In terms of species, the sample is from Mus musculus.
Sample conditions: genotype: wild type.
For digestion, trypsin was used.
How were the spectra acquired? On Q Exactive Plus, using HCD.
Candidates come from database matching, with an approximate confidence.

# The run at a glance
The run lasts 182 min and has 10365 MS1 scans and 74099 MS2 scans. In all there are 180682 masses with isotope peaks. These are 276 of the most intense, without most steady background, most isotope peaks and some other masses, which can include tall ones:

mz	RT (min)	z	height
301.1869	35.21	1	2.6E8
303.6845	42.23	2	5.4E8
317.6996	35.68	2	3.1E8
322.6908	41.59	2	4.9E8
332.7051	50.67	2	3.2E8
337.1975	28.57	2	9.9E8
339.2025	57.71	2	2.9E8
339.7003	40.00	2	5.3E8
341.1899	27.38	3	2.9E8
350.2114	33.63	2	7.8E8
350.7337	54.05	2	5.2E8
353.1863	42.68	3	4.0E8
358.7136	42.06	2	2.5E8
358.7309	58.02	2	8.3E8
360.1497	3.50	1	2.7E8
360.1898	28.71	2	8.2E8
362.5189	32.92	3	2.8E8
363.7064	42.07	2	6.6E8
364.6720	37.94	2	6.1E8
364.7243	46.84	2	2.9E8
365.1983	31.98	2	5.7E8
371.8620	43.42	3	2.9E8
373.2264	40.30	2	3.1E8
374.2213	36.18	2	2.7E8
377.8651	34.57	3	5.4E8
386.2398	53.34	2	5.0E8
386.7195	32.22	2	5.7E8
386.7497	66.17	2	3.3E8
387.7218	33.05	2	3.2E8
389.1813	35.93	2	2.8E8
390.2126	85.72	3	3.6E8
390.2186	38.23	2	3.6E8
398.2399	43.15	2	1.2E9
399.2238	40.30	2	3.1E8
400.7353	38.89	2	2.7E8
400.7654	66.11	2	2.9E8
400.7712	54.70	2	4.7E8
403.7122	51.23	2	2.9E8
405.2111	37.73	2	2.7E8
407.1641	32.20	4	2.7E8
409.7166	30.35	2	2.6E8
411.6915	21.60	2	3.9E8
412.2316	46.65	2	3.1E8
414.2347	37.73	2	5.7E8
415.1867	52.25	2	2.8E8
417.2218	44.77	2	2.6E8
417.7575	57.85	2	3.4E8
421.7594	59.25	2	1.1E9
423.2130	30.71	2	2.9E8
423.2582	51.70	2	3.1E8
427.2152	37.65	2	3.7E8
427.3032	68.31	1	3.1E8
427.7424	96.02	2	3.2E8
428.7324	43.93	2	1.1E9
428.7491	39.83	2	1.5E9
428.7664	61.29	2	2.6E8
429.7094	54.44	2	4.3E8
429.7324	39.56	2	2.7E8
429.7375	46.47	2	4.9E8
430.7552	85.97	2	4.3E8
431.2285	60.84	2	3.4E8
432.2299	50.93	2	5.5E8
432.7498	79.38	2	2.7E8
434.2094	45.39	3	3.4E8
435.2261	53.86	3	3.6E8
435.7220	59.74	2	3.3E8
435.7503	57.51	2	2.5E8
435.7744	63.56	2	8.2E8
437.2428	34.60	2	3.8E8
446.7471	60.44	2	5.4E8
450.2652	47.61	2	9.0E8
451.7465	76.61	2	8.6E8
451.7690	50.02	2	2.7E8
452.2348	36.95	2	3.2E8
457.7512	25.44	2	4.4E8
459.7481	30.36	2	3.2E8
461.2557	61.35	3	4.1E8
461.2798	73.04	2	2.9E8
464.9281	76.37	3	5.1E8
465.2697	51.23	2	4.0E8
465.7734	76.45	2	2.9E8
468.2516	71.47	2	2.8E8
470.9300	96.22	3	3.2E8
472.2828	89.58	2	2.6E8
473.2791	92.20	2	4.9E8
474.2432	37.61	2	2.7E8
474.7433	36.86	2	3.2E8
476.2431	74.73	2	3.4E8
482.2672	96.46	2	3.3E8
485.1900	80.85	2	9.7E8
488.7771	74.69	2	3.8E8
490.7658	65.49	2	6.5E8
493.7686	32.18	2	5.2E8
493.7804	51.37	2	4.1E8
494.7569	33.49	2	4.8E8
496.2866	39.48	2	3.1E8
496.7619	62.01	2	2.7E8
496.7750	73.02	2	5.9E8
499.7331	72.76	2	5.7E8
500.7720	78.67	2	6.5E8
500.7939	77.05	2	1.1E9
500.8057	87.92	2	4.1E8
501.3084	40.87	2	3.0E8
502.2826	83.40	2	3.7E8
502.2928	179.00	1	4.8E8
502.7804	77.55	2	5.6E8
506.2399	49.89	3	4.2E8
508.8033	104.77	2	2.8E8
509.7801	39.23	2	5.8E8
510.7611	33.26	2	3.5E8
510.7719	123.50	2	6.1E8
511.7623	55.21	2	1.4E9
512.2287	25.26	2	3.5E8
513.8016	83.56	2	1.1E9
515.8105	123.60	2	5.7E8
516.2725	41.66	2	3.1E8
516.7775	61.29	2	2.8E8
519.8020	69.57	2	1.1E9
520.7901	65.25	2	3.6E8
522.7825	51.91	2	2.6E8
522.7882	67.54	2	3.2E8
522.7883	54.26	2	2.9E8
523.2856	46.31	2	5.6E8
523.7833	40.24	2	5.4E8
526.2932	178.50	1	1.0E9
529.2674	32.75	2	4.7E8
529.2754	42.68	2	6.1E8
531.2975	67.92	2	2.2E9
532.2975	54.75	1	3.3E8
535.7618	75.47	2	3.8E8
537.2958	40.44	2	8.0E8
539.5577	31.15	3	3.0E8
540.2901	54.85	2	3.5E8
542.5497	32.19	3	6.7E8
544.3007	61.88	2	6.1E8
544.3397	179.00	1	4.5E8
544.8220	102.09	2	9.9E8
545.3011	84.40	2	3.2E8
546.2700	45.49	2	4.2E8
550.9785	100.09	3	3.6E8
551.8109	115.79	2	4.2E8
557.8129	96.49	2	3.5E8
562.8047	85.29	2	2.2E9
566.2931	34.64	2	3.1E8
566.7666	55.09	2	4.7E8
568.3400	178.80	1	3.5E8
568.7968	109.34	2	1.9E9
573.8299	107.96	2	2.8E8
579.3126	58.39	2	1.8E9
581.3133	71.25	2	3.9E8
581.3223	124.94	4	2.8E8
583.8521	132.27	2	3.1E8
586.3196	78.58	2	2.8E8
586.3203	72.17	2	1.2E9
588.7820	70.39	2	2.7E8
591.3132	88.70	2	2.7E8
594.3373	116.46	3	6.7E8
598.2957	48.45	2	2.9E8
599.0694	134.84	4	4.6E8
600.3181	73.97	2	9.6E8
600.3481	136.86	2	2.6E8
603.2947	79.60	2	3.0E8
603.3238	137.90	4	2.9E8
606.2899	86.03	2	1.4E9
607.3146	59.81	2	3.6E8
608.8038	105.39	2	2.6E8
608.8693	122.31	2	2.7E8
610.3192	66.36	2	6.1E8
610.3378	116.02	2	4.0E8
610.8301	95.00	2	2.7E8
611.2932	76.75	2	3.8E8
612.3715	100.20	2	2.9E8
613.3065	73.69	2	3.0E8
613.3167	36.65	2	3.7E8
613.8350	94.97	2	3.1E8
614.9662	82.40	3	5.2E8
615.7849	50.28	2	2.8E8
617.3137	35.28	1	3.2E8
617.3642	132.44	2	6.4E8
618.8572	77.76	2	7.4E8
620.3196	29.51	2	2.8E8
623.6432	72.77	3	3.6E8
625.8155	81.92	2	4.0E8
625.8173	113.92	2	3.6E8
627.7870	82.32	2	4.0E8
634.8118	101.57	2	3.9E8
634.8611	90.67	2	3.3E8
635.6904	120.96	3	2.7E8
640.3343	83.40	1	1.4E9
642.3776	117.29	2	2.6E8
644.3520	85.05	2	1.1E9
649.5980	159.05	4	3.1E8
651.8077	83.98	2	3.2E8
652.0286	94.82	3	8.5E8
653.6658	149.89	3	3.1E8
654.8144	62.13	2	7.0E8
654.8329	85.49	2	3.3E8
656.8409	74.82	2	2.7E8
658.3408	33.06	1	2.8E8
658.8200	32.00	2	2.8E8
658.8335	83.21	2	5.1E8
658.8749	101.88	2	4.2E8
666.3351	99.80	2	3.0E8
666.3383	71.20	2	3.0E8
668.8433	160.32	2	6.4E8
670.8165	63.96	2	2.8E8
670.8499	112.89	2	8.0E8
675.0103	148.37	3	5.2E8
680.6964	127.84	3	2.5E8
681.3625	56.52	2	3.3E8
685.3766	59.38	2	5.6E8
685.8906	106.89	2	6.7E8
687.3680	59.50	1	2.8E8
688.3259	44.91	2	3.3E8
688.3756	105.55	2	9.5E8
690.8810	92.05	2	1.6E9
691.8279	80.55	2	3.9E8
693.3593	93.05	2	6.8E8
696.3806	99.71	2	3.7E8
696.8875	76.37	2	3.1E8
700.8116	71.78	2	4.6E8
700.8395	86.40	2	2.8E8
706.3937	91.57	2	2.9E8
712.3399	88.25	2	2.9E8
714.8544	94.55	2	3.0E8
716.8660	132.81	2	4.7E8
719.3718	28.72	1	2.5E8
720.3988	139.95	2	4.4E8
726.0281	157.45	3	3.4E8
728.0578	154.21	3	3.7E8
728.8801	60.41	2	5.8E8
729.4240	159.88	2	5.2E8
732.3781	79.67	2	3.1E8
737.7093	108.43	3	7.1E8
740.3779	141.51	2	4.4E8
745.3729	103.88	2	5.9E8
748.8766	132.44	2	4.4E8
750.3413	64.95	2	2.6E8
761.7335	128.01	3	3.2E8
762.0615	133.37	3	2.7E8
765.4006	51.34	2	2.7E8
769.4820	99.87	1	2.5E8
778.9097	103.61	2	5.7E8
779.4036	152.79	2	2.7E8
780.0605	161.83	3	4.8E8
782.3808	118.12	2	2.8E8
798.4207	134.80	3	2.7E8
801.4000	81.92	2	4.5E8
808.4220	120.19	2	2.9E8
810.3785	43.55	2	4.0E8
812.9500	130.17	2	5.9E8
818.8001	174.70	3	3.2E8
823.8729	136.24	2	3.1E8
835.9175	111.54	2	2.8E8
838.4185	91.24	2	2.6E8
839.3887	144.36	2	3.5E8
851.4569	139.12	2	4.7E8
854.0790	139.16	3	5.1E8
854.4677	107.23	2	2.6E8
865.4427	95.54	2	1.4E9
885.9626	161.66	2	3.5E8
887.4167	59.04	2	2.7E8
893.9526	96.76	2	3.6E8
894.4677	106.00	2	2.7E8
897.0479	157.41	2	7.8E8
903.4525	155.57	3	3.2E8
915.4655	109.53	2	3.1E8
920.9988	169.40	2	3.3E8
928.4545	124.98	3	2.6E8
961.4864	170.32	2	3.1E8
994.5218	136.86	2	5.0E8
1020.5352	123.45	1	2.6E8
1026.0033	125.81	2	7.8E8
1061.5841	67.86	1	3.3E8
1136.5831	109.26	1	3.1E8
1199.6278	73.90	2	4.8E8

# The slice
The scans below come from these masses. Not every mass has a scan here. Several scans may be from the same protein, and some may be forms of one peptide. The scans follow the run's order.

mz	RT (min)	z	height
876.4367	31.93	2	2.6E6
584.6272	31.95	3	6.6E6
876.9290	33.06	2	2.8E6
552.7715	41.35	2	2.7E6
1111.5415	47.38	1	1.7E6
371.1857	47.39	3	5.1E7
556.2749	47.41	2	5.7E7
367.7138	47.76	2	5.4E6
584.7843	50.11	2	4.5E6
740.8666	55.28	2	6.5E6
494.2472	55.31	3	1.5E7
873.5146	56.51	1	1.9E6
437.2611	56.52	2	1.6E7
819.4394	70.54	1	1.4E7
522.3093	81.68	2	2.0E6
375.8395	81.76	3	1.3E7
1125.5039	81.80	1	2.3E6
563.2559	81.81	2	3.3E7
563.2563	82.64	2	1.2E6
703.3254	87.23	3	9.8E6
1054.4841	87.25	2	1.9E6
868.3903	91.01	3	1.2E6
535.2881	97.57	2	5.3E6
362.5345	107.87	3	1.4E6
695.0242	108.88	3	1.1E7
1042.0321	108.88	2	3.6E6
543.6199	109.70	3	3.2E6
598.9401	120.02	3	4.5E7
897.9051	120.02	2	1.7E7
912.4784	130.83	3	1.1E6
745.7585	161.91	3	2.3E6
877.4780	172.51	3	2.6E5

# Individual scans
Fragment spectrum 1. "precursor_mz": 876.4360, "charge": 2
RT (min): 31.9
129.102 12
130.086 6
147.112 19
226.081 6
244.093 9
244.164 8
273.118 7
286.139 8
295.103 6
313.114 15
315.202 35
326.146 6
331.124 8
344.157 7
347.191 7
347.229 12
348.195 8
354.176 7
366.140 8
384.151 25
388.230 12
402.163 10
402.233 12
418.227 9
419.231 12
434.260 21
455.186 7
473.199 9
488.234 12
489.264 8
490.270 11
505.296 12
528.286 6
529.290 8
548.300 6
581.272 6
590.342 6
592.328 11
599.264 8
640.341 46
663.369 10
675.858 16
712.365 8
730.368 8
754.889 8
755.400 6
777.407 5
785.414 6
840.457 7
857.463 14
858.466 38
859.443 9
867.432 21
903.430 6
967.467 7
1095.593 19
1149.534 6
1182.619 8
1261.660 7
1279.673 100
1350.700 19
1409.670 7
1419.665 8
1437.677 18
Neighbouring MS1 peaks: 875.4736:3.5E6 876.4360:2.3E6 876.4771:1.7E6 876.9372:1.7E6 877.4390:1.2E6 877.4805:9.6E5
Leading candidate: ENSAAPSPGRPQSASPAK, probability 99%
Marked peaks: 147.11 [y1 +K], 315.20 [y3 +PA], 402.23 [y4 +S], 785.41 [y8], 1095.59 [y11 +PGR], 548.30 [y11^2], 1182.62 [y12 +S], 1279.67 [y13 +P], 640.34 [y13^2], 1350.70 [y14 +A], 675.86 [y14^2], 754.89 [y16^2 +SA], 244.09 [b2 +EN], 331.12 [b3 +S], 402.16 [b4 +A], 473.20 [b5 +A], 967.47 [b10], 1437.68 [b15], 129.10 [y1-18], 130.09 [y1-17], 1261.66 [y13-18], 226.08 [b2-18], 313.11 [b3-18], 384.15 [b4-18], 455.19 [b5-18], 1419.67 [b15-18], 1409.67 [a15], 867.43 [prec-18^2], 273.12 [int NSA], 344.16 [int NSAA]

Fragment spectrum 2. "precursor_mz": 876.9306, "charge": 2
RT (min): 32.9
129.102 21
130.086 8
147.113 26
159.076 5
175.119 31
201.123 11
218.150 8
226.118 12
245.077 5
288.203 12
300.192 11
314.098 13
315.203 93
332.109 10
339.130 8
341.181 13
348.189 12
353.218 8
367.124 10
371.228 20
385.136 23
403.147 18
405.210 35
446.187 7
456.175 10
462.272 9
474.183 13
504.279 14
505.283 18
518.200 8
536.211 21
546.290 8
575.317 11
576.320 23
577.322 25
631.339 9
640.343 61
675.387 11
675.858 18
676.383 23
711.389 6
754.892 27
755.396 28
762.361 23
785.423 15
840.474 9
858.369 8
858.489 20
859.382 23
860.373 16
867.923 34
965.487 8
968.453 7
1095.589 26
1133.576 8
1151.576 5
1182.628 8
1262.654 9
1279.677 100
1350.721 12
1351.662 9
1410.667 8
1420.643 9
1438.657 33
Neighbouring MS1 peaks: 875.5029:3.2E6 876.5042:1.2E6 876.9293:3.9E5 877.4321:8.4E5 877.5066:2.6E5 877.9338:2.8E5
Relative to scan 1, this peptide measures about 0.99 Da heavier. Recurring here: that scan's y8, y11, y12, y13, y13^2, y14, y14^2 and y16^2. Moved by the same mass: that scan's b2 to 245.08, b3 to 332.11, b4 to 403.15, b5 to 474.18, b10 to 968.45.
Leading candidate: EN(+0.98)SAAPSPGRPQSASPAK, probability 98%
Marked peaks: 147.11 [y1 +K], 218.15 [y2 +A], 315.20 [y3 +P], 785.42 [y8], 1095.59 [y11 +PGR], 1182.63 [y12 +S], 1279.68 [y13 +P], 640.34 [y13^2], 1350.72 [y14 +A], 675.86 [y14^2], 711.39 [y15^2 +A], 754.89 [y16^2 +S], 245.08 [b2 +EN(+0.98)], 332.11 [b3 +S], 403.15 [b4 +A], 474.18 [b5 +A], 968.45 [b10], 1438.66 [b15], 129.10 [y1-18], 130.09 [y1-17], 201.12 [y2-17], 1262.65 [y13-17], 631.34 [y13-18^2], 314.10 [b3-18], 385.14 [b4-18], 456.18 [b5-18], 1420.64 [b15-18], 446.19 [a5], 1410.67 [a15], 867.92 [prec-18^2], 159.08 [int SA], 226.12 [int PQ], 755.40 [y16^2 M+1]

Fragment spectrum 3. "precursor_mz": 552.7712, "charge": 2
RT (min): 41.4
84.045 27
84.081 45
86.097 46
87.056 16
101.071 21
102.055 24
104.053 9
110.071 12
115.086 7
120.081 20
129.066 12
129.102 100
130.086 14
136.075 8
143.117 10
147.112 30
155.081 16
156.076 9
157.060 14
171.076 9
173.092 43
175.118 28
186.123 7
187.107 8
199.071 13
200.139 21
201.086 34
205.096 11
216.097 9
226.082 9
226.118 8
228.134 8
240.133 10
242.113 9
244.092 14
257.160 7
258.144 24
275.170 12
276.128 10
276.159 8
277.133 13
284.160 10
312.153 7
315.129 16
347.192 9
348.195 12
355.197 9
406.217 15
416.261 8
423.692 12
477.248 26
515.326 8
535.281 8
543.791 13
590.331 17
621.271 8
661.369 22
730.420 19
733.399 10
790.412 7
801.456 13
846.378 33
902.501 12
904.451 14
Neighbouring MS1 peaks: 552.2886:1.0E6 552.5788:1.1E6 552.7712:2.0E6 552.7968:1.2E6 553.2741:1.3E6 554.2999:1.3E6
Leading candidate: AENEALAMQK, probability 99%
Marked peaks: 147.11 [y1 +K], 275.17 [y2 +Q], 477.25 [y4 +AM], 590.33 [y5 +L], 661.37 [y6 +A], 790.41 [y7 +E], 904.45 [y8 +N], 201.09 [b2 +AE], 315.13 [b3 +N], 129.10 [y1-18], 130.09 [y1-17], 257.16 [y2-18], 258.14 [y2-17], 173.09 [a2], 84.05 [imm(E-18)], 84.08 [imm(K-17)], 86.10 [imm(L/I)], 87.06 [imm(N)], 101.07 [imm(Q)], 102.06 [imm(E)], 104.05 [imm(M)]

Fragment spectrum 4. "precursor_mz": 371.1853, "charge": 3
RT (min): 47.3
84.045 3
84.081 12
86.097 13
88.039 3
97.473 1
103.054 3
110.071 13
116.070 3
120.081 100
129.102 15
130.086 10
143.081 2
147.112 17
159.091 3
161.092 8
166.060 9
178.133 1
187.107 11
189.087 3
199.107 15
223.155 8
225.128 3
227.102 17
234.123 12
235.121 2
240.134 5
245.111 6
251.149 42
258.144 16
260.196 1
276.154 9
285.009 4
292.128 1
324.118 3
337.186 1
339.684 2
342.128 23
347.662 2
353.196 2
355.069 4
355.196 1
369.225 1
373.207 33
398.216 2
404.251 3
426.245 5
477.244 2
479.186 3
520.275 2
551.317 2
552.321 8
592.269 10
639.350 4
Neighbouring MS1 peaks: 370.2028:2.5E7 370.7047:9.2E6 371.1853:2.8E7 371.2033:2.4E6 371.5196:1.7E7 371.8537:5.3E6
Leading candidate: LHPEDFPEK, probability 99%
Marked peaks: 147.11 [y1 +K], 276.15 [y2 +E], 373.21 [y3 +P], 187.11 [y3^2], 520.28 [y4 +F], 251.15 [b2 +LH], 477.24 [b4 +PE], 592.27 [b5 +D], 129.10 [y1-18], 130.09 [y1-17], 258.14 [y2-18], 355.20 [y3-18], 223.16 [a2], 199.11 [int PE-28], 227.10 [int PE], 324.12 [int PED-18], 342.13 [int PED], 479.19 [int HPED], 84.05 [imm(E-18)], 84.08 [imm(K-17)], 86.10 [imm(L/I)], 88.04 [imm(D)], 110.07 [imm(H)], 120.08 [imm(F)]

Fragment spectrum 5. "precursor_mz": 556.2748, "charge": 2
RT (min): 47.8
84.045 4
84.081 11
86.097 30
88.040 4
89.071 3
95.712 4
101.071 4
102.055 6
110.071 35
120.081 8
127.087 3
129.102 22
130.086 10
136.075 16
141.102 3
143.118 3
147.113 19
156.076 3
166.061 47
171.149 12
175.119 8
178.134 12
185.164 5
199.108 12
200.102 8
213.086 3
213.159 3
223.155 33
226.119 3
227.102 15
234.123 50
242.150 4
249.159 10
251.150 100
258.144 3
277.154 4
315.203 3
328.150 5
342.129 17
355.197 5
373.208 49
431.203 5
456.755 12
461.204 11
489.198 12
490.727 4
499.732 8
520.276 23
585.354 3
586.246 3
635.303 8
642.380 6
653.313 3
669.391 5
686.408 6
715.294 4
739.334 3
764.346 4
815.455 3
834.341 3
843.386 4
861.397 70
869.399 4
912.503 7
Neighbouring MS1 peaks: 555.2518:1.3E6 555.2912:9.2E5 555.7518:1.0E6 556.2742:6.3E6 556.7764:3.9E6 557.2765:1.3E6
The same neutral mass as scan 4, in a different charge state and at about the same time. Recurring here: that scan's b2, y1, y3 and y4.
Leading candidate: LHPEDFPEK, probability 99%
Marked peaks: 147.11 [y1 +K], 373.21 [y3 +PE], 520.28 [y4 +F], 635.30 [y5 +D], 764.35 [y6 +E], 861.40 [y7 +P], 431.20 [y7^2], 499.73 [y8^2 +H], 251.15 [b2 +LH], 739.33 [b6], 129.10 [y1-18], 130.09 [y1-17], 258.14 [y2-18], 355.20 [y3-18], 843.39 [y7-18], 490.73 [y8-18^2], 223.16 [a2], 199.11 [int PE-28], 227.10 [int PE], 342.13 [int PED], 489.20 [int PEDF], 586.25 [int PEDFP], 715.29 [int PEDFPE], 84.05 [imm(E-18)], 84.08 [imm(K-17)], 86.10 [imm(L/I)], 88.04 [imm(D)], 102.06 [imm(E)], 110.07 [imm(H)], 120.08 [imm(F)]

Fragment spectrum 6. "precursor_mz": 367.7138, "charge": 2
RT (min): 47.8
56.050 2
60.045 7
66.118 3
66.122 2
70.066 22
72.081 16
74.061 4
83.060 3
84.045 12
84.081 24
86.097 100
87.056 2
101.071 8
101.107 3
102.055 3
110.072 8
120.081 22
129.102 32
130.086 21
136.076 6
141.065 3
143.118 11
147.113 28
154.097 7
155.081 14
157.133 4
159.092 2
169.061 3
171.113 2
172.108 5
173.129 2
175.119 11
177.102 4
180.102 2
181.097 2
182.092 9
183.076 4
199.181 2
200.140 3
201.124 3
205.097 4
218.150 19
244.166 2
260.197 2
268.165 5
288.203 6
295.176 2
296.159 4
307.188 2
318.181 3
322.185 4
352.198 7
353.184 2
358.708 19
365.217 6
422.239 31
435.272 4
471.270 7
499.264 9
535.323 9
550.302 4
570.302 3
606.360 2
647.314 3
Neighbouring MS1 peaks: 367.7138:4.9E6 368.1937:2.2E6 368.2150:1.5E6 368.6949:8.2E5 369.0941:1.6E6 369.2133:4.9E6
Leading candidate: QALGFAK, probability 99%
Marked peaks: 147.11 [y1 +K], 218.15 [y2 +A], 365.22 [y3 +F], 422.24 [y4 +G], 535.32 [y5 +L], 268.17 [y5^2], 606.36 [y6 +A], 129.10 [y1-18], 130.09 [y1-17], 200.14 [y2-18], 201.12 [y2-17], 182.09 [b2-18], 183.08 [b2-17], 295.18 [b3-18], 296.16 [b3-17], 352.20 [b4-18], 353.18 [b4-17], 499.26 [b5-18], 570.30 [b6-18], 101.07 [a1], 172.11 [a2], 358.71 [prec-18^2], 143.12 [int LG-28], 171.11 [int LG], 177.10 [int GF-28], 205.10 [int GF], 318.18 [int LGF], 84.05 [imm(Q-17)], 84.08 [imm(K-17)], 86.10 [imm(L/I)], 101.11 [imm(K)], 120.08 [imm(F)]

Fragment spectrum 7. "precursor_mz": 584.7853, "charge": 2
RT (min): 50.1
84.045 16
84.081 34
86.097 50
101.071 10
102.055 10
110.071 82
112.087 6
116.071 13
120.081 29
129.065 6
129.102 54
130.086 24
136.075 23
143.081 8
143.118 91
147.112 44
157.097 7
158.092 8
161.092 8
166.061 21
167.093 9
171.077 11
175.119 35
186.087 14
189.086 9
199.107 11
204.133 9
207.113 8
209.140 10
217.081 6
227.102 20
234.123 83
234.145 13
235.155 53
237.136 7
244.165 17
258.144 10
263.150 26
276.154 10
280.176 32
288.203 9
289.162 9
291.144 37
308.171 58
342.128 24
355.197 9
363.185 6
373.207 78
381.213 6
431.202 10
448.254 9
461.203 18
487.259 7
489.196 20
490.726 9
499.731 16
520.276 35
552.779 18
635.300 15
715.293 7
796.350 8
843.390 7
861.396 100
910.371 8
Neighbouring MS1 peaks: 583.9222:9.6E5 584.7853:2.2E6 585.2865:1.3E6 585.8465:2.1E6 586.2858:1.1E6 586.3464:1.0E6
Compared with scan 5, this peptide measures about 57.02 Da heavier. The peaks in common include scan 5's y1, y3, y4, y5, y7, y7^2 and y8^2. Moved by the same mass: that scan's b2 to 308.17.
Leading candidate: (+57.02)-LHPEDFPEK, probability 85%; or anything else, probability 15%
Marked peaks: 147.11 [y1 +K], 276.15 [y2 +E], 373.21 [y3 +P], 520.28 [y4 +F], 635.30 [y5 +D], 861.40 [y7 +PE], 431.20 [y7^2], 499.73 [y8^2 +H], 308.17 [b2 +(+57.02)-LH], 129.10 [y1-18], 130.09 [y1-17], 258.14 [y2-18], 355.20 [y3-18], 843.39 [y7-18], 490.73 [y8-18^2], 143.12 [a1], 280.18 [a2], 199.11 [int PE-28], 227.10 [int PE], 342.13 [int PED], 489.20 [int PEDF], 715.29 [int PEDFPE], 84.05 [imm(E-18)], 84.08 [imm(K-17)], 86.10 [imm(L/I)], 102.06 [imm(E)], 110.07 [imm(H)], 120.08 [imm(F)]

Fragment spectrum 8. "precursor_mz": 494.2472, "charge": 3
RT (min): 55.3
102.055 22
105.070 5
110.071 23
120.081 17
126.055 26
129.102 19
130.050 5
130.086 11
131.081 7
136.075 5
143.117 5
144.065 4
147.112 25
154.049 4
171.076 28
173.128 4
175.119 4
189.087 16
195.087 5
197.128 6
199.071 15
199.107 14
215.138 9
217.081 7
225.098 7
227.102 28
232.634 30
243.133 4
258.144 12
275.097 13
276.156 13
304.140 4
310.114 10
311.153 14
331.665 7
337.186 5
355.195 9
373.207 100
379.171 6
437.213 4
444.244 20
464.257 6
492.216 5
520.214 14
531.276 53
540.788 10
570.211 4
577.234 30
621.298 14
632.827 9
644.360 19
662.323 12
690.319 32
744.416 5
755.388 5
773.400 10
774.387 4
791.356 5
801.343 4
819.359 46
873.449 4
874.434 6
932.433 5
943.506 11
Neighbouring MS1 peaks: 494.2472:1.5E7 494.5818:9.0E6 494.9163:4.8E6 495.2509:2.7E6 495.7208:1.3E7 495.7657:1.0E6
Leading candidate: ESPSHGLELSAPEK, probability 99%
Marked peaks: 147.11 [y1 +K], 276.16 [y2 +E], 373.21 [y3 +P], 444.24 [y4 +A], 531.28 [y5 +S], 644.36 [y6 +L], 773.40 [y7 +E], 943.51 [y9 +GL], 540.79 [y10^2 +H], 632.83 [y12^2 +PS], 217.08 [b2 +ES], 129.10 [y1-18], 130.09 [y1-17], 258.14 [y2-18], 355.20 [y3-18], 755.39 [y7-18], 199.07 [b2-18], 520.21 [b5-18], 577.23 [b6-18], 690.32 [b7-18], 819.36 [b8-18], 102.06 [a1], 189.09 [a2], 195.09 [int HG], 199.11 [int PE-28], 215.14 [int LE-28], 225.10 [int SH], 227.10 [int PE], 243.13 [int LE], 379.17 [int PSHG], 437.21 [int HGLE], 621.30 [int PSHGLE], 110.07 [imm(H)]

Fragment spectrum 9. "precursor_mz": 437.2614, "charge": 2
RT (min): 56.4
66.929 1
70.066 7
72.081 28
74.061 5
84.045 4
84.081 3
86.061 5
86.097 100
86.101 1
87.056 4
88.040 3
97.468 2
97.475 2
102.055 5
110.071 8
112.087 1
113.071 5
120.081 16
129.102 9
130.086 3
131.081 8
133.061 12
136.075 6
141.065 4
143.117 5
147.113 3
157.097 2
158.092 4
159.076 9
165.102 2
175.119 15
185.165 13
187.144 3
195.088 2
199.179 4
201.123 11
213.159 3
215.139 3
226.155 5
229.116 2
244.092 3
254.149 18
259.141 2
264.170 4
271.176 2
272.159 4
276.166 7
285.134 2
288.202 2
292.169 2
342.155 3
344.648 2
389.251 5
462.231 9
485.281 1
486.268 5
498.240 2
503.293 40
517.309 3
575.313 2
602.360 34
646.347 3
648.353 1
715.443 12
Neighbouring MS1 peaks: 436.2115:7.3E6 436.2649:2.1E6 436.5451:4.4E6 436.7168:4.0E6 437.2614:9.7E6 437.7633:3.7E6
Leading candidate: GTLVNTLR, probability 99%
Marked peaks: 175.12 [y1 +R], 288.20 [y2 +L], 389.25 [y3 +T], 503.29 [y4 +N], 602.36 [y5 +V], 715.44 [y6 +L], 159.08 [b2 +GT], 272.16 [b3 +L], 158.09 [y1-17], 271.18 [y2-17], 485.28 [y4-18], 486.27 [y4-17], 141.07 [b2-18], 254.15 [b3-18], 131.08 [a2], 185.17 [int LV-28], 187.14 [int TL-28], 213.16 [int LV], 215.14 [int TL], 72.08 [imm(V)], 74.06 [imm(T)], 86.10 [imm(L/I)], 87.06 [imm(N)], 112.09 [imm(R-17)]

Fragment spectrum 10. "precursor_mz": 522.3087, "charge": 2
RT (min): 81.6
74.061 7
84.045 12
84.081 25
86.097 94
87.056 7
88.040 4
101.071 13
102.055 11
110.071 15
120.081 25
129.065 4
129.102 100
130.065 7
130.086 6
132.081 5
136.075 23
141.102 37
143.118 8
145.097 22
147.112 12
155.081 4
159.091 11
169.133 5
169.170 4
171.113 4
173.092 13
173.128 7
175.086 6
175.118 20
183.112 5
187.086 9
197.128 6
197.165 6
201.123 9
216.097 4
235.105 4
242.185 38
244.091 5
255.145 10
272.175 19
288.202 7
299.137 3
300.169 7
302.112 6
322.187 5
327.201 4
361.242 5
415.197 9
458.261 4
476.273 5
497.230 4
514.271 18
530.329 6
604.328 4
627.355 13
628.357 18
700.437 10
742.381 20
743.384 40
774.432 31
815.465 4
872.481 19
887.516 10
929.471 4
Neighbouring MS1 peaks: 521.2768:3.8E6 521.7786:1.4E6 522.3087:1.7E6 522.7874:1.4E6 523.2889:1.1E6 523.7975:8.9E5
Leading candidate: (+57.02)-VLGLQDTIK, probability 75%; or anything else, probability 25%
Marked peaks: 147.11 [y1 +K], 361.24 [y3 +TI], 476.27 [y4 +D], 604.33 [y5 +Q], 774.43 [y7 +GL], 887.52 [y8 +L], 327.20 [b3 +(+57.02)-VLG], 130.09 [y1-17], 458.26 [y4-18], 129.10 [a1], 242.19 [a2], 74.06 [imm(T)], 84.05 [imm(Q-17)], 84.08 [imm(K-17)], 86.10 [imm(L/I)], 88.04 [imm(D)], 101.07 [imm(Q)]

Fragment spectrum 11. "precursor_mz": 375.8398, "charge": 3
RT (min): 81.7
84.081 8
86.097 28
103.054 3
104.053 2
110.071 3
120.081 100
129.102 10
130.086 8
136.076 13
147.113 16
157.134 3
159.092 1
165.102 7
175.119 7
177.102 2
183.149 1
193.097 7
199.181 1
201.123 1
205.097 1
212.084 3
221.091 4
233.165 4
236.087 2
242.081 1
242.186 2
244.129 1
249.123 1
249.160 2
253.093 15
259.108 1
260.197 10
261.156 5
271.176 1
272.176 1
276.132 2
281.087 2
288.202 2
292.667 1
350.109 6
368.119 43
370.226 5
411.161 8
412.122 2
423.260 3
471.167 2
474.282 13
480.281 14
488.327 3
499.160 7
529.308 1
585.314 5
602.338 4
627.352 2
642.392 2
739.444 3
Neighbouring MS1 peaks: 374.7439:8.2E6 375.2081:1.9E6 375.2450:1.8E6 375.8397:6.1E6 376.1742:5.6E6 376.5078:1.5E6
Leading candidate: DHDMFGYIK, probability 99%
Marked peaks: 147.11 [y1 +K], 260.20 [y2 +I], 423.26 [y3 +Y], 480.28 [y4 +G], 627.35 [y5 +F], 253.09 [b2 +DH], 368.12 [b3 +D], 499.16 [b4 +M], 129.10 [y1-18], 130.09 [y1-17], 242.19 [y2-18], 350.11 [b3-18], 471.17 [a4], 177.10 [int FG-28], 193.10 [int GY-28], 205.10 [int FG], 221.09 [int GY], 84.08 [imm(K-17)], 86.10 [imm(L/I)], 104.05 [imm(M)], 110.07 [imm(H)], 120.08 [imm(F)], 136.08 [imm(Y)]

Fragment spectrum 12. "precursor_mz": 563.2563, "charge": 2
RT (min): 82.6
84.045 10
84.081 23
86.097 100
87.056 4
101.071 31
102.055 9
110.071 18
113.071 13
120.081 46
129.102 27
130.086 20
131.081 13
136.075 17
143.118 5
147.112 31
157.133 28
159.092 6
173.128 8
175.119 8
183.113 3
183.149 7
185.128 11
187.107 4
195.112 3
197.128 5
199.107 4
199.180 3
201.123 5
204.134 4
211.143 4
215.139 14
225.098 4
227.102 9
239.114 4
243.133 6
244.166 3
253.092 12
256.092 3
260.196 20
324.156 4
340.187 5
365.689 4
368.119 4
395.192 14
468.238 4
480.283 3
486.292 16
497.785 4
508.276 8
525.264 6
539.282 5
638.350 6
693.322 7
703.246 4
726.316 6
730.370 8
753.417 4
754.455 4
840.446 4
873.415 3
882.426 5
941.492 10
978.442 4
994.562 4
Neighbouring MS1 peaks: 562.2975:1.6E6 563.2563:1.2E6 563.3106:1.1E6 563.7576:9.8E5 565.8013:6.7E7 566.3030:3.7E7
Same neutral mass as scan 11, in a different charge state. The peaks in common include that scan's b2, b3, y1, y2 and y4.
Leading candidate: DHDMFGYIK, probability 99%
Marked peaks: 147.11 [y1 +K], 260.20 [y2 +I], 480.28 [y4 +GY], 873.42 [y7 +DMF], 253.09 [b2 +DH], 368.12 [b3 +D], 703.25 [b6 +MFG], 129.10 [y1-18], 130.09 [y1-17], 225.10 [a2], 84.08 [imm(K-17)], 86.10 [imm(L/I)], 110.07 [imm(H)], 120.08 [imm(F)], 136.08 [imm(Y)]
Apparently also in the isolation window: AITSTLASSFK, 2+, precursor 563.31. Ions: 185.13 [b2], 539.28 [y5], 753.42 [y7], 840.45 [y8], 941.49 [y9]

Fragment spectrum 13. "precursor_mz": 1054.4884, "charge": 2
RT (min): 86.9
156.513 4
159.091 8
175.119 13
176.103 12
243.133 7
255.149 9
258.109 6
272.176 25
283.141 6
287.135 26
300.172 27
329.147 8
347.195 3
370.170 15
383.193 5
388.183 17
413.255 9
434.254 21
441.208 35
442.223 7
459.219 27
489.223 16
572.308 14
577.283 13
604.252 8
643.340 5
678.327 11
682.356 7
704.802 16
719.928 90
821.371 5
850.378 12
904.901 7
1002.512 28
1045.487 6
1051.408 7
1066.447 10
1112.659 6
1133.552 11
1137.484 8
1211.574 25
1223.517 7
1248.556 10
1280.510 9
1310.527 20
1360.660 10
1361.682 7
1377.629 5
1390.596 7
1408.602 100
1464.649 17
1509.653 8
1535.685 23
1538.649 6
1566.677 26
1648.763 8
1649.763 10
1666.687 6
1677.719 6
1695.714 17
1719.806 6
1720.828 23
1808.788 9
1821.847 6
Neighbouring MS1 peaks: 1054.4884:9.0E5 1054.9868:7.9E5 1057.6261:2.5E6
Leading candidate: WLLEGTPSSASEGDEDMRK, probability 99%
Marked peaks: 434.25 [y3 +MRK], 678.33 [y5 +ED], 850.38 [y7 +GD], 1066.45 [y9 +SE], 1137.48 [y10 +A], 1408.60 [y13 +PSS], 704.80 [y13^2], 1509.65 [y14 +T], 1566.68 [y15 +G], 1695.71 [y16 +E], 1808.79 [y17 +L], 904.90 [y17^2], 300.17 [b2 +WL], 413.26 [b3 +L], 604.25 [y11-17^2], 1390.60 [y13-18], 1677.72 [y16-18], 682.36 [b6-18], 272.18 [a2], 1045.49 [prec-18^2], 159.09 [imm(W)]

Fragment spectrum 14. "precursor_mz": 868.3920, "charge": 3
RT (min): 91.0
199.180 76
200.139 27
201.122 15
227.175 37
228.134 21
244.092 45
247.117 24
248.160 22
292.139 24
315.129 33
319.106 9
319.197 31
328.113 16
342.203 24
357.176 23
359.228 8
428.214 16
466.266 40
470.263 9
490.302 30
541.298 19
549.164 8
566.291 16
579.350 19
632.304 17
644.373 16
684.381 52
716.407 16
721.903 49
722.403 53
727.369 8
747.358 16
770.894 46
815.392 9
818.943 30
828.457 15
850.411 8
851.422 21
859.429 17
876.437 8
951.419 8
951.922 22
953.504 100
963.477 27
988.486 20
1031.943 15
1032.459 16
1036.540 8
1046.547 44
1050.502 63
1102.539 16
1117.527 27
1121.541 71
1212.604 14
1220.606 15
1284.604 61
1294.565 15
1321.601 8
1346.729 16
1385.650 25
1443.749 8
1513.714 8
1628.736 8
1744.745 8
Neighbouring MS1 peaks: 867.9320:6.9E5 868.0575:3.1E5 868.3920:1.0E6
Leading candidate: ILDQAC(+57.02)GTDN(+0.98)QTYASSC(+57.02)HLFATK at M+1, probability 85%; or anything else, probability 15%
Marked peaks: 248.16 [y2 +TK], 319.20 [y3 +A], 466.27 [y4 +F], 579.35 [y5 +L], 716.41 [y6 +H], 876.44 [y7 +C(+57.02)], 963.48 [y8 +S], 1050.50 [y9 +S], 1121.54 [y10 +A], 1284.60 [y11 +Y], 1385.65 [y12 +T], 1513.71 [y13 +Q], 1628.74 [y14 +N(+0.98)], 951.42 [y17^2 +GTD], 227.18 [b2 +IL], 342.20 [b3 +D], 470.26 [b4 +Q], 541.30 [b5 +A], 199.18 [a2], 315.13 [int DQA], 319.11 [int C(+57.02)GT], 357.18 [int LDQ], 428.21 [int LDQA], 951.92 [y17^2 M+1]

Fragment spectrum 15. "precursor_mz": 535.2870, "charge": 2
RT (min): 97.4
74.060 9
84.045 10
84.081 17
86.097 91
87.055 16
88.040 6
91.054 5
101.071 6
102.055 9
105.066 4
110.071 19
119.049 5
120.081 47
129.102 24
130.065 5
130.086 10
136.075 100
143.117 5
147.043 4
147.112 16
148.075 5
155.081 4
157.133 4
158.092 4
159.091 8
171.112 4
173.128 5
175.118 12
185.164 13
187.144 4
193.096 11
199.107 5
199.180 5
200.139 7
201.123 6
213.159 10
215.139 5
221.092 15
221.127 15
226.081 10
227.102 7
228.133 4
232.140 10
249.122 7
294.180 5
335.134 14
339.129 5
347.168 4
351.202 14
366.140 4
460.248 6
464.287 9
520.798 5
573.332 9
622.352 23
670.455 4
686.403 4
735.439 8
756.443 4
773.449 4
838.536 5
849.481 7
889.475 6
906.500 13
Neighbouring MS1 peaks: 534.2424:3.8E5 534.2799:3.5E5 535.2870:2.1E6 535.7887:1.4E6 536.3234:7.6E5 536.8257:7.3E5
Leading candidate: YGNLSALGFK, probability 99%
Marked peaks: 147.11 [y1 +K], 294.18 [y2 +F], 351.20 [y3 +G], 464.29 [y4 +L], 622.35 [y6 +SA], 735.44 [y7 +L], 849.48 [y8 +N], 906.50 [y9 +G], 221.09 [b2 +YG], 335.13 [b3 +N], 129.10 [y1-18], 130.09 [y1-17], 889.48 [y9-17], 193.10 [a2], 143.12 [int LG-28], 171.11 [int LG], 173.13 [int LS-28], 200.14 [int NL-28], 201.12 [int LS], 228.13 [int NL], 84.08 [imm(K-17)], 86.10 [imm(L/I)], 87.06 [imm(N)], 120.08 [imm(F)], 136.08 [imm(Y)]

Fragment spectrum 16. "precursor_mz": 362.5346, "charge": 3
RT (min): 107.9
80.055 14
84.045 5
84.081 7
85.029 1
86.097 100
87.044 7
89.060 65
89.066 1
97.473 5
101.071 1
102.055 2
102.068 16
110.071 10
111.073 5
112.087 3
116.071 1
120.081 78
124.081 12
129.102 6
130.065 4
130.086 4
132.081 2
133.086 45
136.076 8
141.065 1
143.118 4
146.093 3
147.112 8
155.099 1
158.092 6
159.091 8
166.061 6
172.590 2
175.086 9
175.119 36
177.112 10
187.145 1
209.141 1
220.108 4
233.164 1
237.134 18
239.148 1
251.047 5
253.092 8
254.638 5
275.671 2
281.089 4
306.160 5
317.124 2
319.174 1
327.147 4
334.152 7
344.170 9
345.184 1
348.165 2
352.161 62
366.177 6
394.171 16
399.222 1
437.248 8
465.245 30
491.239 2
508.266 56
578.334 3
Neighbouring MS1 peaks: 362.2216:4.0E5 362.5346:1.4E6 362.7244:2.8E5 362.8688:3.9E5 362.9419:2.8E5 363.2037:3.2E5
Leading candidate: VHDLIFWR, probability 95%
Marked peaks: 175.12 [y1 +R], 508.27 [y3 +FW], 254.64 [y3^2], 237.13 [b2 +VH], 352.16 [b3 +D], 465.25 [b4 +L], 578.33 [b5 +I], 158.09 [y1-17], 344.17 [y2-17], 172.59 [y2-17^2], 491.24 [y3-17], 334.15 [b3-18], 209.14 [a2], 437.25 [a4], 253.09 [int HD], 366.18 [int HDL], 86.10 [imm(L/I)], 110.07 [imm(H)], 112.09 [imm(R-17)], 120.08 [imm(F)], 159.09 [imm(W)]

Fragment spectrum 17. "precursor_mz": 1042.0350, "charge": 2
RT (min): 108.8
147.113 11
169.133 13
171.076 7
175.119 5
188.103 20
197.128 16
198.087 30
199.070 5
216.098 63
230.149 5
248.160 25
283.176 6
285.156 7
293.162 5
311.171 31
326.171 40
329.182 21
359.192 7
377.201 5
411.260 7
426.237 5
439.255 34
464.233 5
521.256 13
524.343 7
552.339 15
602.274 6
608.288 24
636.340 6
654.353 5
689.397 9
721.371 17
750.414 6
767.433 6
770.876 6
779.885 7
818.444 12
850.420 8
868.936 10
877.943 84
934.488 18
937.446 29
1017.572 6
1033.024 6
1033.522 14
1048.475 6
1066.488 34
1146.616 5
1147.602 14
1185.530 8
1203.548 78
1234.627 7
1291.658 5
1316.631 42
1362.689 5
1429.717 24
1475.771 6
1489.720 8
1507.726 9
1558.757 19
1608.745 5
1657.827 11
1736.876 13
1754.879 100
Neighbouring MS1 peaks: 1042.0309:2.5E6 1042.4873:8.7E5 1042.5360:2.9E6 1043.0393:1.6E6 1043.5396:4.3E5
Leading candidate: NTLPVELLHESELSGSETK, probability 99%
Marked peaks: 147.11 [y1 +K], 248.16 [y2 +T], 377.20 [y3 +E], 464.23 [y4 +S], 521.26 [y5 +G], 608.29 [y6 +S], 721.37 [y7 +L], 850.42 [y8 +E], 937.45 [y9 +S], 1066.49 [y10 +E], 1203.55 [y11 +H], 602.27 [y11^2], 1316.63 [y12 +L], 1429.72 [y13 +L], 1558.76 [y14 +E], 779.89 [y14^2], 1657.83 [y15 +V], 1754.88 [y16 +P], 877.94 [y16^2], 934.49 [y17^2 +L], 216.10 [b2 +NT], 329.18 [b3 +L], 426.24 [b4 +P], 767.43 [b7 +VEL], 1017.57 [b9 +LH], 1146.62 [b10 +E], 1362.69 [b12 +SE], 1475.77 [b13 +L], 230.15 [y2-18], 359.19 [y3-18], 1048.48 [y10-18], 1185.53 [y11-18], 770.88 [y14-18^2], 1736.88 [y16-18], 868.94 [y16-18^2], 198.09 [b2-18], 199.07 [b2-17], 311.17 [b3-18], 636.34 [b6-18], 188.10 [a2], 1033.02 [prec-18^2], 1033.52 [prec-17^2], 169.13 [int PV-28], 197.13 [int PV], 326.17 [int PVE], 411.26 [int TLPV], 439.26 [int LPVE], 552.34 [int PVELL], 689.40 [int PVELLH]

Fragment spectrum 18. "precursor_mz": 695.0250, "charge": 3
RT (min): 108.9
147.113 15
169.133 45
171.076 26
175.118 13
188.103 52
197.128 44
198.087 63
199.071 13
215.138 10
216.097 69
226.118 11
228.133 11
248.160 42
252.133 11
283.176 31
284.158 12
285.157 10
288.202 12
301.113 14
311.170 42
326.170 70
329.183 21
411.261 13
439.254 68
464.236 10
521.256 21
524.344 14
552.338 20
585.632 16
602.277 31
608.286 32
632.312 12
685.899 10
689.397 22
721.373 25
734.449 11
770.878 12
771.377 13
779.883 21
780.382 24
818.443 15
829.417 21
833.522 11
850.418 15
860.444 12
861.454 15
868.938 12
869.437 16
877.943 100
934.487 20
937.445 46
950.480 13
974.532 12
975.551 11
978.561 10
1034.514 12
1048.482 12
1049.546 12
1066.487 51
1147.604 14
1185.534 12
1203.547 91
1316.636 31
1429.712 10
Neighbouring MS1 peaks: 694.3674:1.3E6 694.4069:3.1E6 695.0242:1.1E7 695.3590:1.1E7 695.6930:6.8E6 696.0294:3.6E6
Same neutral mass as scan 17, in a different charge state and at about the same time. The peaks in common include that scan's y10, y11, y11^2, y12, y13, y14^2, y16^2 and y17^2.
Leading candidate: NTLPVELLHESELSGSETK, probability 99%
Marked peaks: 147.11 [y1 +K], 248.16 [y2 +T], 464.24 [y4 +SE], 521.26 [y5 +G], 608.29 [y6 +S], 721.37 [y7 +L], 850.42 [y8 +E], 937.45 [y9 +S], 1066.49 [y10 +E], 1203.55 [y11 +H], 602.28 [y11^2], 1316.64 [y12 +L], 1429.71 [y13 +L], 779.88 [y14^2 +E], 829.42 [y15^2 +V], 877.94 [y16^2 +P], 585.63 [y16^3], 934.49 [y17^2 +L], 216.10 [b2 +NT], 329.18 [b3 +L], 1048.48 [y10-18], 1185.53 [y11-18], 770.88 [y14-18^2], 771.38 [y14-17^2], 868.94 [y16-18^2], 869.44 [y16-17^2], 198.09 [b2-18], 199.07 [b2-17], 311.17 [b3-18], 188.10 [a2], 169.13 [int PV-28], 197.13 [int PV], 215.14 [int TL], 326.17 [int PVE], 411.26 [int TLPV], 439.25 [int LPVE], 552.34 [int PVELL], 689.40 [int PVELLH], 780.38 [y14^2 M+1]

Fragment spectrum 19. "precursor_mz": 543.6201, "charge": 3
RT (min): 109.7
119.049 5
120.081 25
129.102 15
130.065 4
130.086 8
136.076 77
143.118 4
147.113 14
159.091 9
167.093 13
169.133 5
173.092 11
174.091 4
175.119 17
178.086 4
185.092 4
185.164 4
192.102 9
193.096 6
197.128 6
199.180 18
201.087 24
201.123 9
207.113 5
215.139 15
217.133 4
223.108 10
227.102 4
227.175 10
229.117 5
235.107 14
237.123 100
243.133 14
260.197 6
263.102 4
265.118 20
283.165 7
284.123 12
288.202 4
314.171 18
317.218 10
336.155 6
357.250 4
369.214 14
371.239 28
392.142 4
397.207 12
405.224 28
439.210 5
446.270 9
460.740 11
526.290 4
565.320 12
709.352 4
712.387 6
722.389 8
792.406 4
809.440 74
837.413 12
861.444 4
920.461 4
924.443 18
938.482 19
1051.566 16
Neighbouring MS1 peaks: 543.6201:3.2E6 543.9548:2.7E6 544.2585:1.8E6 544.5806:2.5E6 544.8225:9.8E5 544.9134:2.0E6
Leading candidate: TYAEILEPFH(+57.02)PVR, probability 90%
Marked peaks: 175.12 [y1 +R], 371.24 [y3 +PV], 565.32 [y4 +H(+57.02)], 283.17 [y4^2], 712.39 [y5 +F], 809.44 [y6 +P], 405.22 [y6^2], 938.48 [y7 +E], 1051.57 [y8 +L], 526.29 [y8^2], 265.12 [b2 +TY], 336.16 [b3 +A], 792.41 [y6-17], 460.74 [y7-18^2], 237.12 [a2], 169.13 [int PV-28], 173.09 [int AE-28], 197.13 [int PV], 199.18 [int IL-28], 201.09 [int AE], 207.11 [int YA-28], 215.14 [int EI-28], 227.10 [int EP], 227.18 [int IL], 235.11 [int YA], 243.13 [int EI], 314.17 [int AEI], 439.21 [int PFH(+57.02)], 120.08 [imm(F)], 136.08 [imm(Y)]

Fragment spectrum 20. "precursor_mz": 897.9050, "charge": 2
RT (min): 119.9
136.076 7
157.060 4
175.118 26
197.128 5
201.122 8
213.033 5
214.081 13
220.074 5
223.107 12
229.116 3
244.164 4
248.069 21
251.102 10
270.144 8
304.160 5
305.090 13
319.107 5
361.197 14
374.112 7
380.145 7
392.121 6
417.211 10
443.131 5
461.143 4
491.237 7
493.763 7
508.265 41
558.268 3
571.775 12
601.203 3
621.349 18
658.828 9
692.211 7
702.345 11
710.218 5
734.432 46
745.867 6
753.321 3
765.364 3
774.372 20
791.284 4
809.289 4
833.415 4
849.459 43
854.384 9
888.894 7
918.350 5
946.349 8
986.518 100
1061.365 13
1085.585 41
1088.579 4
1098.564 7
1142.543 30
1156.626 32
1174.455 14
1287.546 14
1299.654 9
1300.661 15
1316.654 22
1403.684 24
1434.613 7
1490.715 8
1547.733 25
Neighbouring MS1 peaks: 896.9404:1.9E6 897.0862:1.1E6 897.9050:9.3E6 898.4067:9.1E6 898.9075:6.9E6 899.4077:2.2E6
Relative to scan 16, this peptide measures about 709.21 Da heavier. Shared peaks include scan 16's y1 and y3. Shifted by that mass: scan 16's b2 to 946.35 (b9 here), b3 to 1061.37 (b10 here), b4 to 1174.46 (b11 here), b5 to 1287.55 (b12 here).
Leading candidate: SC(+57.02)GSSC(+57.02)AVHDLIFWR, probability 99%
Marked peaks: 175.12 [y1 +R], 361.20 [y2 +W], 508.27 [y3 +F], 621.35 [y4 +I], 734.43 [y5 +L], 849.46 [y6 +D], 986.52 [y7 +H], 493.76 [y7^2], 1085.59 [y8 +V], 1156.63 [y9 +A], 1316.65 [y10 +C(+57.02)], 658.83 [y10^2], 1403.68 [y11 +S], 702.35 [y11^2], 1490.72 [y12 +S], 745.87 [y12^2], 1547.73 [y13 +G], 774.37 [y13^2], 854.38 [y14^2 +C(+57.02)], 248.07 [b2 +SC(+57.02)], 305.09 [b3 +G], 392.12 [b4 +S], 710.22 [b7 +SC(+57.02)A], 809.29 [b8 +V], 946.35 [b9 +H], 1061.37 [b10 +D], 1174.46 [b11 +L], 1287.55 [b12 +I], 1434.61 [b13 +F], 491.24 [y3-17], 765.36 [y13-18^2], 374.11 [b4-18], 461.14 [b5-18], 692.21 [b7-18], 791.28 [b8-18], 220.07 [a2], 918.35 [a9], 888.89 [prec-18^2], 201.12 [int DL-28], 229.12 [int DL], 319.11 [int SC(+57.02)A]

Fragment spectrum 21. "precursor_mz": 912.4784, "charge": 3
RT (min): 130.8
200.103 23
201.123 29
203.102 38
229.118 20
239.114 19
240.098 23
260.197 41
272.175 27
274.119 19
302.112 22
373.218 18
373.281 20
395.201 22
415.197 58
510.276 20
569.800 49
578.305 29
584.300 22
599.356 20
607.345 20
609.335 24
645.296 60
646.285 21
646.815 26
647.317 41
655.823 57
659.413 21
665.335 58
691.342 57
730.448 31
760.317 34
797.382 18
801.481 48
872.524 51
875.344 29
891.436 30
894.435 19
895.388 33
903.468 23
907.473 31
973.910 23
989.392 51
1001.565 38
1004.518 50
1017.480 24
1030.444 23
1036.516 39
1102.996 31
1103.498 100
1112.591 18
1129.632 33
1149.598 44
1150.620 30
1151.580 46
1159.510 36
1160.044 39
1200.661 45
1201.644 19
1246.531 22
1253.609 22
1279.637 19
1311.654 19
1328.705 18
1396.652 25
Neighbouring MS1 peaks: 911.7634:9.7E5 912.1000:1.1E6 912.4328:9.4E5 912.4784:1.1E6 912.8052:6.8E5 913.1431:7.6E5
Leading candidate: AAGHQLSPELFQQQAQEAAATQLGLK, probability 98%
Marked peaks: 260.20 [y2 +LK], 659.41 [y6], 730.45 [y7 +A], 801.48 [y8 +A], 872.52 [y9 +A], 1001.57 [y10 +E], 1129.63 [y11 +Q], 1200.66 [y12 +A], 1328.71 [y13 +Q], 200.10 [b3 +AAG], 578.31 [b6 +HQL], 665.34 [b7 +S], 891.44 [b9 +PE], 1004.52 [b10 +L], 1151.58 [b11 +F], 1279.64 [b12 +Q], 1112.59 [y11-17], 647.32 [b7-18]

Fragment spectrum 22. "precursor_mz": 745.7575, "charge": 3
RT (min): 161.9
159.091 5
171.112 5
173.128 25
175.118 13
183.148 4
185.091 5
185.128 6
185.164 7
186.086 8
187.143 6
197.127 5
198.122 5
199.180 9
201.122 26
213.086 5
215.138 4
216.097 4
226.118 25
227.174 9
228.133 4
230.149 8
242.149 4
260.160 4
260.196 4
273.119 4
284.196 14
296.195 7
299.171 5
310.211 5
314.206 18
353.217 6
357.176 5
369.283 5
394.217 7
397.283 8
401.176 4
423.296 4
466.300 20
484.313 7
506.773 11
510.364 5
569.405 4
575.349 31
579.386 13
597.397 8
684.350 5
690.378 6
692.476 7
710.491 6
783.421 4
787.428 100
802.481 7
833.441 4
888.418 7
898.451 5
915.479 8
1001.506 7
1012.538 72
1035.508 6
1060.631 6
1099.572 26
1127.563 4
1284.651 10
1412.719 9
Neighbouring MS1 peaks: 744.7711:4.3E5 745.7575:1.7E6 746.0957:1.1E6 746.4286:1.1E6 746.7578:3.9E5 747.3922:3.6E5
Leading candidate: SILLGLLLGAGQSPQPDSSLIR, probability 90%
Marked peaks: 175.12 [y1 +R], 575.35 [y5], 690.38 [y6 +D], 787.43 [y7 +P], 394.22 [y7^2], 915.48 [y8 +Q], 1012.54 [y9 +P], 506.77 [y9^2], 1099.57 [y10 +S], 1284.65 [y12 +GQ], 1412.72 [y14 +GA], 201.12 [b2 +SI], 314.21 [b3 +L], 484.31 [b5 +LG], 597.40 [b6 +L], 296.20 [b3-18], 466.30 [b5-18], 579.39 [b6-18], 692.48 [b7-18], 173.13 [a2], 569.41 [a6], 171.11 [int LG], 185.09 [int SP], 186.09 [int GQ], 198.12 [int PQ-28], 199.18 [int IL-28], 213.09 [int PD], 216.10 [int QS], 226.12 [int PQ], 227.17 [int IL], 242.15 [int LGA], 273.12 [int GQS], 284.20 [int LLG], 299.17 [int LGAG], 397.28 [int ILLG]

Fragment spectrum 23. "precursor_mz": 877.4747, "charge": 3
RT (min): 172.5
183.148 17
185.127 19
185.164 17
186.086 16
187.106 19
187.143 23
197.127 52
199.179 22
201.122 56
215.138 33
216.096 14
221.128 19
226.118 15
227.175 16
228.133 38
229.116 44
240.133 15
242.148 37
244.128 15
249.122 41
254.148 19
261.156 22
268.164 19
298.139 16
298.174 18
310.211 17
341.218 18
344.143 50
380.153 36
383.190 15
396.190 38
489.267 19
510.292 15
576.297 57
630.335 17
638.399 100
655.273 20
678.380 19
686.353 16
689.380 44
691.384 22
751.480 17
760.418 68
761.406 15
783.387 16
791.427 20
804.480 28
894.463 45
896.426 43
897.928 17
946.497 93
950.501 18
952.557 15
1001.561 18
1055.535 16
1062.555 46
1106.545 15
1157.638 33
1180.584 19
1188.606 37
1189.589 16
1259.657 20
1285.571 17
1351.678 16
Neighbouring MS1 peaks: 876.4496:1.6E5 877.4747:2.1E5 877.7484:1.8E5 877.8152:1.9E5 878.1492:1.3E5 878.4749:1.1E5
Leading candidate: TFFLQSGLPAPVLAEIWALSDLNK, probability 90%
Marked peaks: 261.16 [y2 +NK], 489.27 [y4 +DL], 576.30 [y5 +S], 689.38 [y6 +L], 760.42 [y7 +A], 946.50 [y8 +W], 1188.61 [y10 +EI], 1259.66 [y11 +A], 630.34 [y11^2], 249.12 [b2 +TF], 396.19 [b3 +F], 894.46 [b8], 1062.56 [b10 +PA], 244.13 [y2-17], 221.13 [a2], 268.16 [int GLP], 310.21 [int PVL], 510.29 [int PVLAE]

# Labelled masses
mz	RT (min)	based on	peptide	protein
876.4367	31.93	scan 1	ENSAAPSPGRPQSASPAK	Palm
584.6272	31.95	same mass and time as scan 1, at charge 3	ENSAAPSPGRPQSASPAK	Palm
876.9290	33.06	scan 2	EN(+0.98)SAAPSPGRPQSASPAK	Palm
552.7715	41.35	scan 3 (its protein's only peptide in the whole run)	AENEALAMQK	Bcap31 (rests on one peptide)
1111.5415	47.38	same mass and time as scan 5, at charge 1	LHPEDFPEK	Ndufc2
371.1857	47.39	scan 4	LHPEDFPEK	Ndufc2
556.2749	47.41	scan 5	LHPEDFPEK	Ndufc2
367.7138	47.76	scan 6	QALGFAK	Acsbg1
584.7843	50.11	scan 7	(+57.02)-LHPEDFPEK	Ndufc2
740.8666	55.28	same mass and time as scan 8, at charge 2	ESPSHGLELSAPEK	Acsbg1
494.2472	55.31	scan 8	ESPSHGLELSAPEK	Acsbg1
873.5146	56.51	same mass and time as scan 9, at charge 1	GTLVNTLR	Acsbg1
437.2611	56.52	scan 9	GTLVNTLR	Acsbg1
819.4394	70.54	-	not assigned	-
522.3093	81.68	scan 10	(+57.02)-VLGLQDTIK (uncertain)	Palm, if the peptide is right
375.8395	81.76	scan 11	DHDMFGYIK	Ndufc2
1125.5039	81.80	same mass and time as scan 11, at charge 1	DHDMFGYIK	Ndufc2
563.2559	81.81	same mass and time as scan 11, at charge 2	DHDMFGYIK	Ndufc2
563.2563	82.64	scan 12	DHDMFGYIK	Ndufc2
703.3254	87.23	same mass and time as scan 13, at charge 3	WLLEGTPSSASEGDEDMRK	Palm
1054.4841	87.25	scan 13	WLLEGTPSSASEGDEDMRK	Palm
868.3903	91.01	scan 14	ILDQAC(+57.02)GTDN(+0.98)QTYASSC(+57.02)HLFATK at M+1	Sparcl1
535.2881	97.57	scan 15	YGNLSALGFK	Acsbg1
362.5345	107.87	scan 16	VHDLIFWR	Rtn3
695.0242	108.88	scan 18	NTLPVELLHESELSGSETK	Rtn3
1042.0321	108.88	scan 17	NTLPVELLHESELSGSETK	Rtn3
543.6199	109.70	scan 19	TYAEILEPFH(+57.02)PVR	Ndufc2
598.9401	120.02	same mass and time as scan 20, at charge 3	SC(+57.02)GSSC(+57.02)AVHDLIFWR	a variant or close relative of Rtn3
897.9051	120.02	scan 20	SC(+57.02)GSSC(+57.02)AVHDLIFWR	a variant or close relative of Rtn3
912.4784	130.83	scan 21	AAGHQLSPELFQQQAQEAAATQLGLK	Ppox
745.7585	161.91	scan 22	SILLGLLLGAGQSPQPDSSLIR	Ppox
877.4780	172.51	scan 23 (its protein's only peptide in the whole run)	TFFLQSGLPAPVLAEIWALSDLNK	Itsn2 (rests on one peptide)

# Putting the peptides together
- Scans 1, 2 and 13: 2 peptides of Paralemmin-1 (Palm, Q9Z0P4). These scans cover residues 54-72 and 110-127 of its 383 residues. Scan 10 may belong here too.
- Scans 4, 5, 7, 11, 12 and 19: 3 peptides of NADH dehydrogenase [ubiquinone] 1 subunit C2 (Ndufc2, Q9CQ54). These scans cover residues 87-104 and 108-120 of its 120 residues.
- Scans 6, 8, 9 and 15: 4 peptides of Long-chain-fatty-acid--CoA ligase ACSBG1 (Acsbg1, Q99PU5). These scans cover residues 52-65, 113-122, 355-362 and 435-441 of its 721 residues.
- Scans 16, 17, 18 and 20: 3 peptides of Reticulon-3 (Rtn3, Q9ES97) or of its close relatives.
- Scans 21 and 22: 2 peptides of Protoporphyrinogen oxidase (Ppox, P51175). These scans cover residues 196-217 and 379-404 of its 477 residues.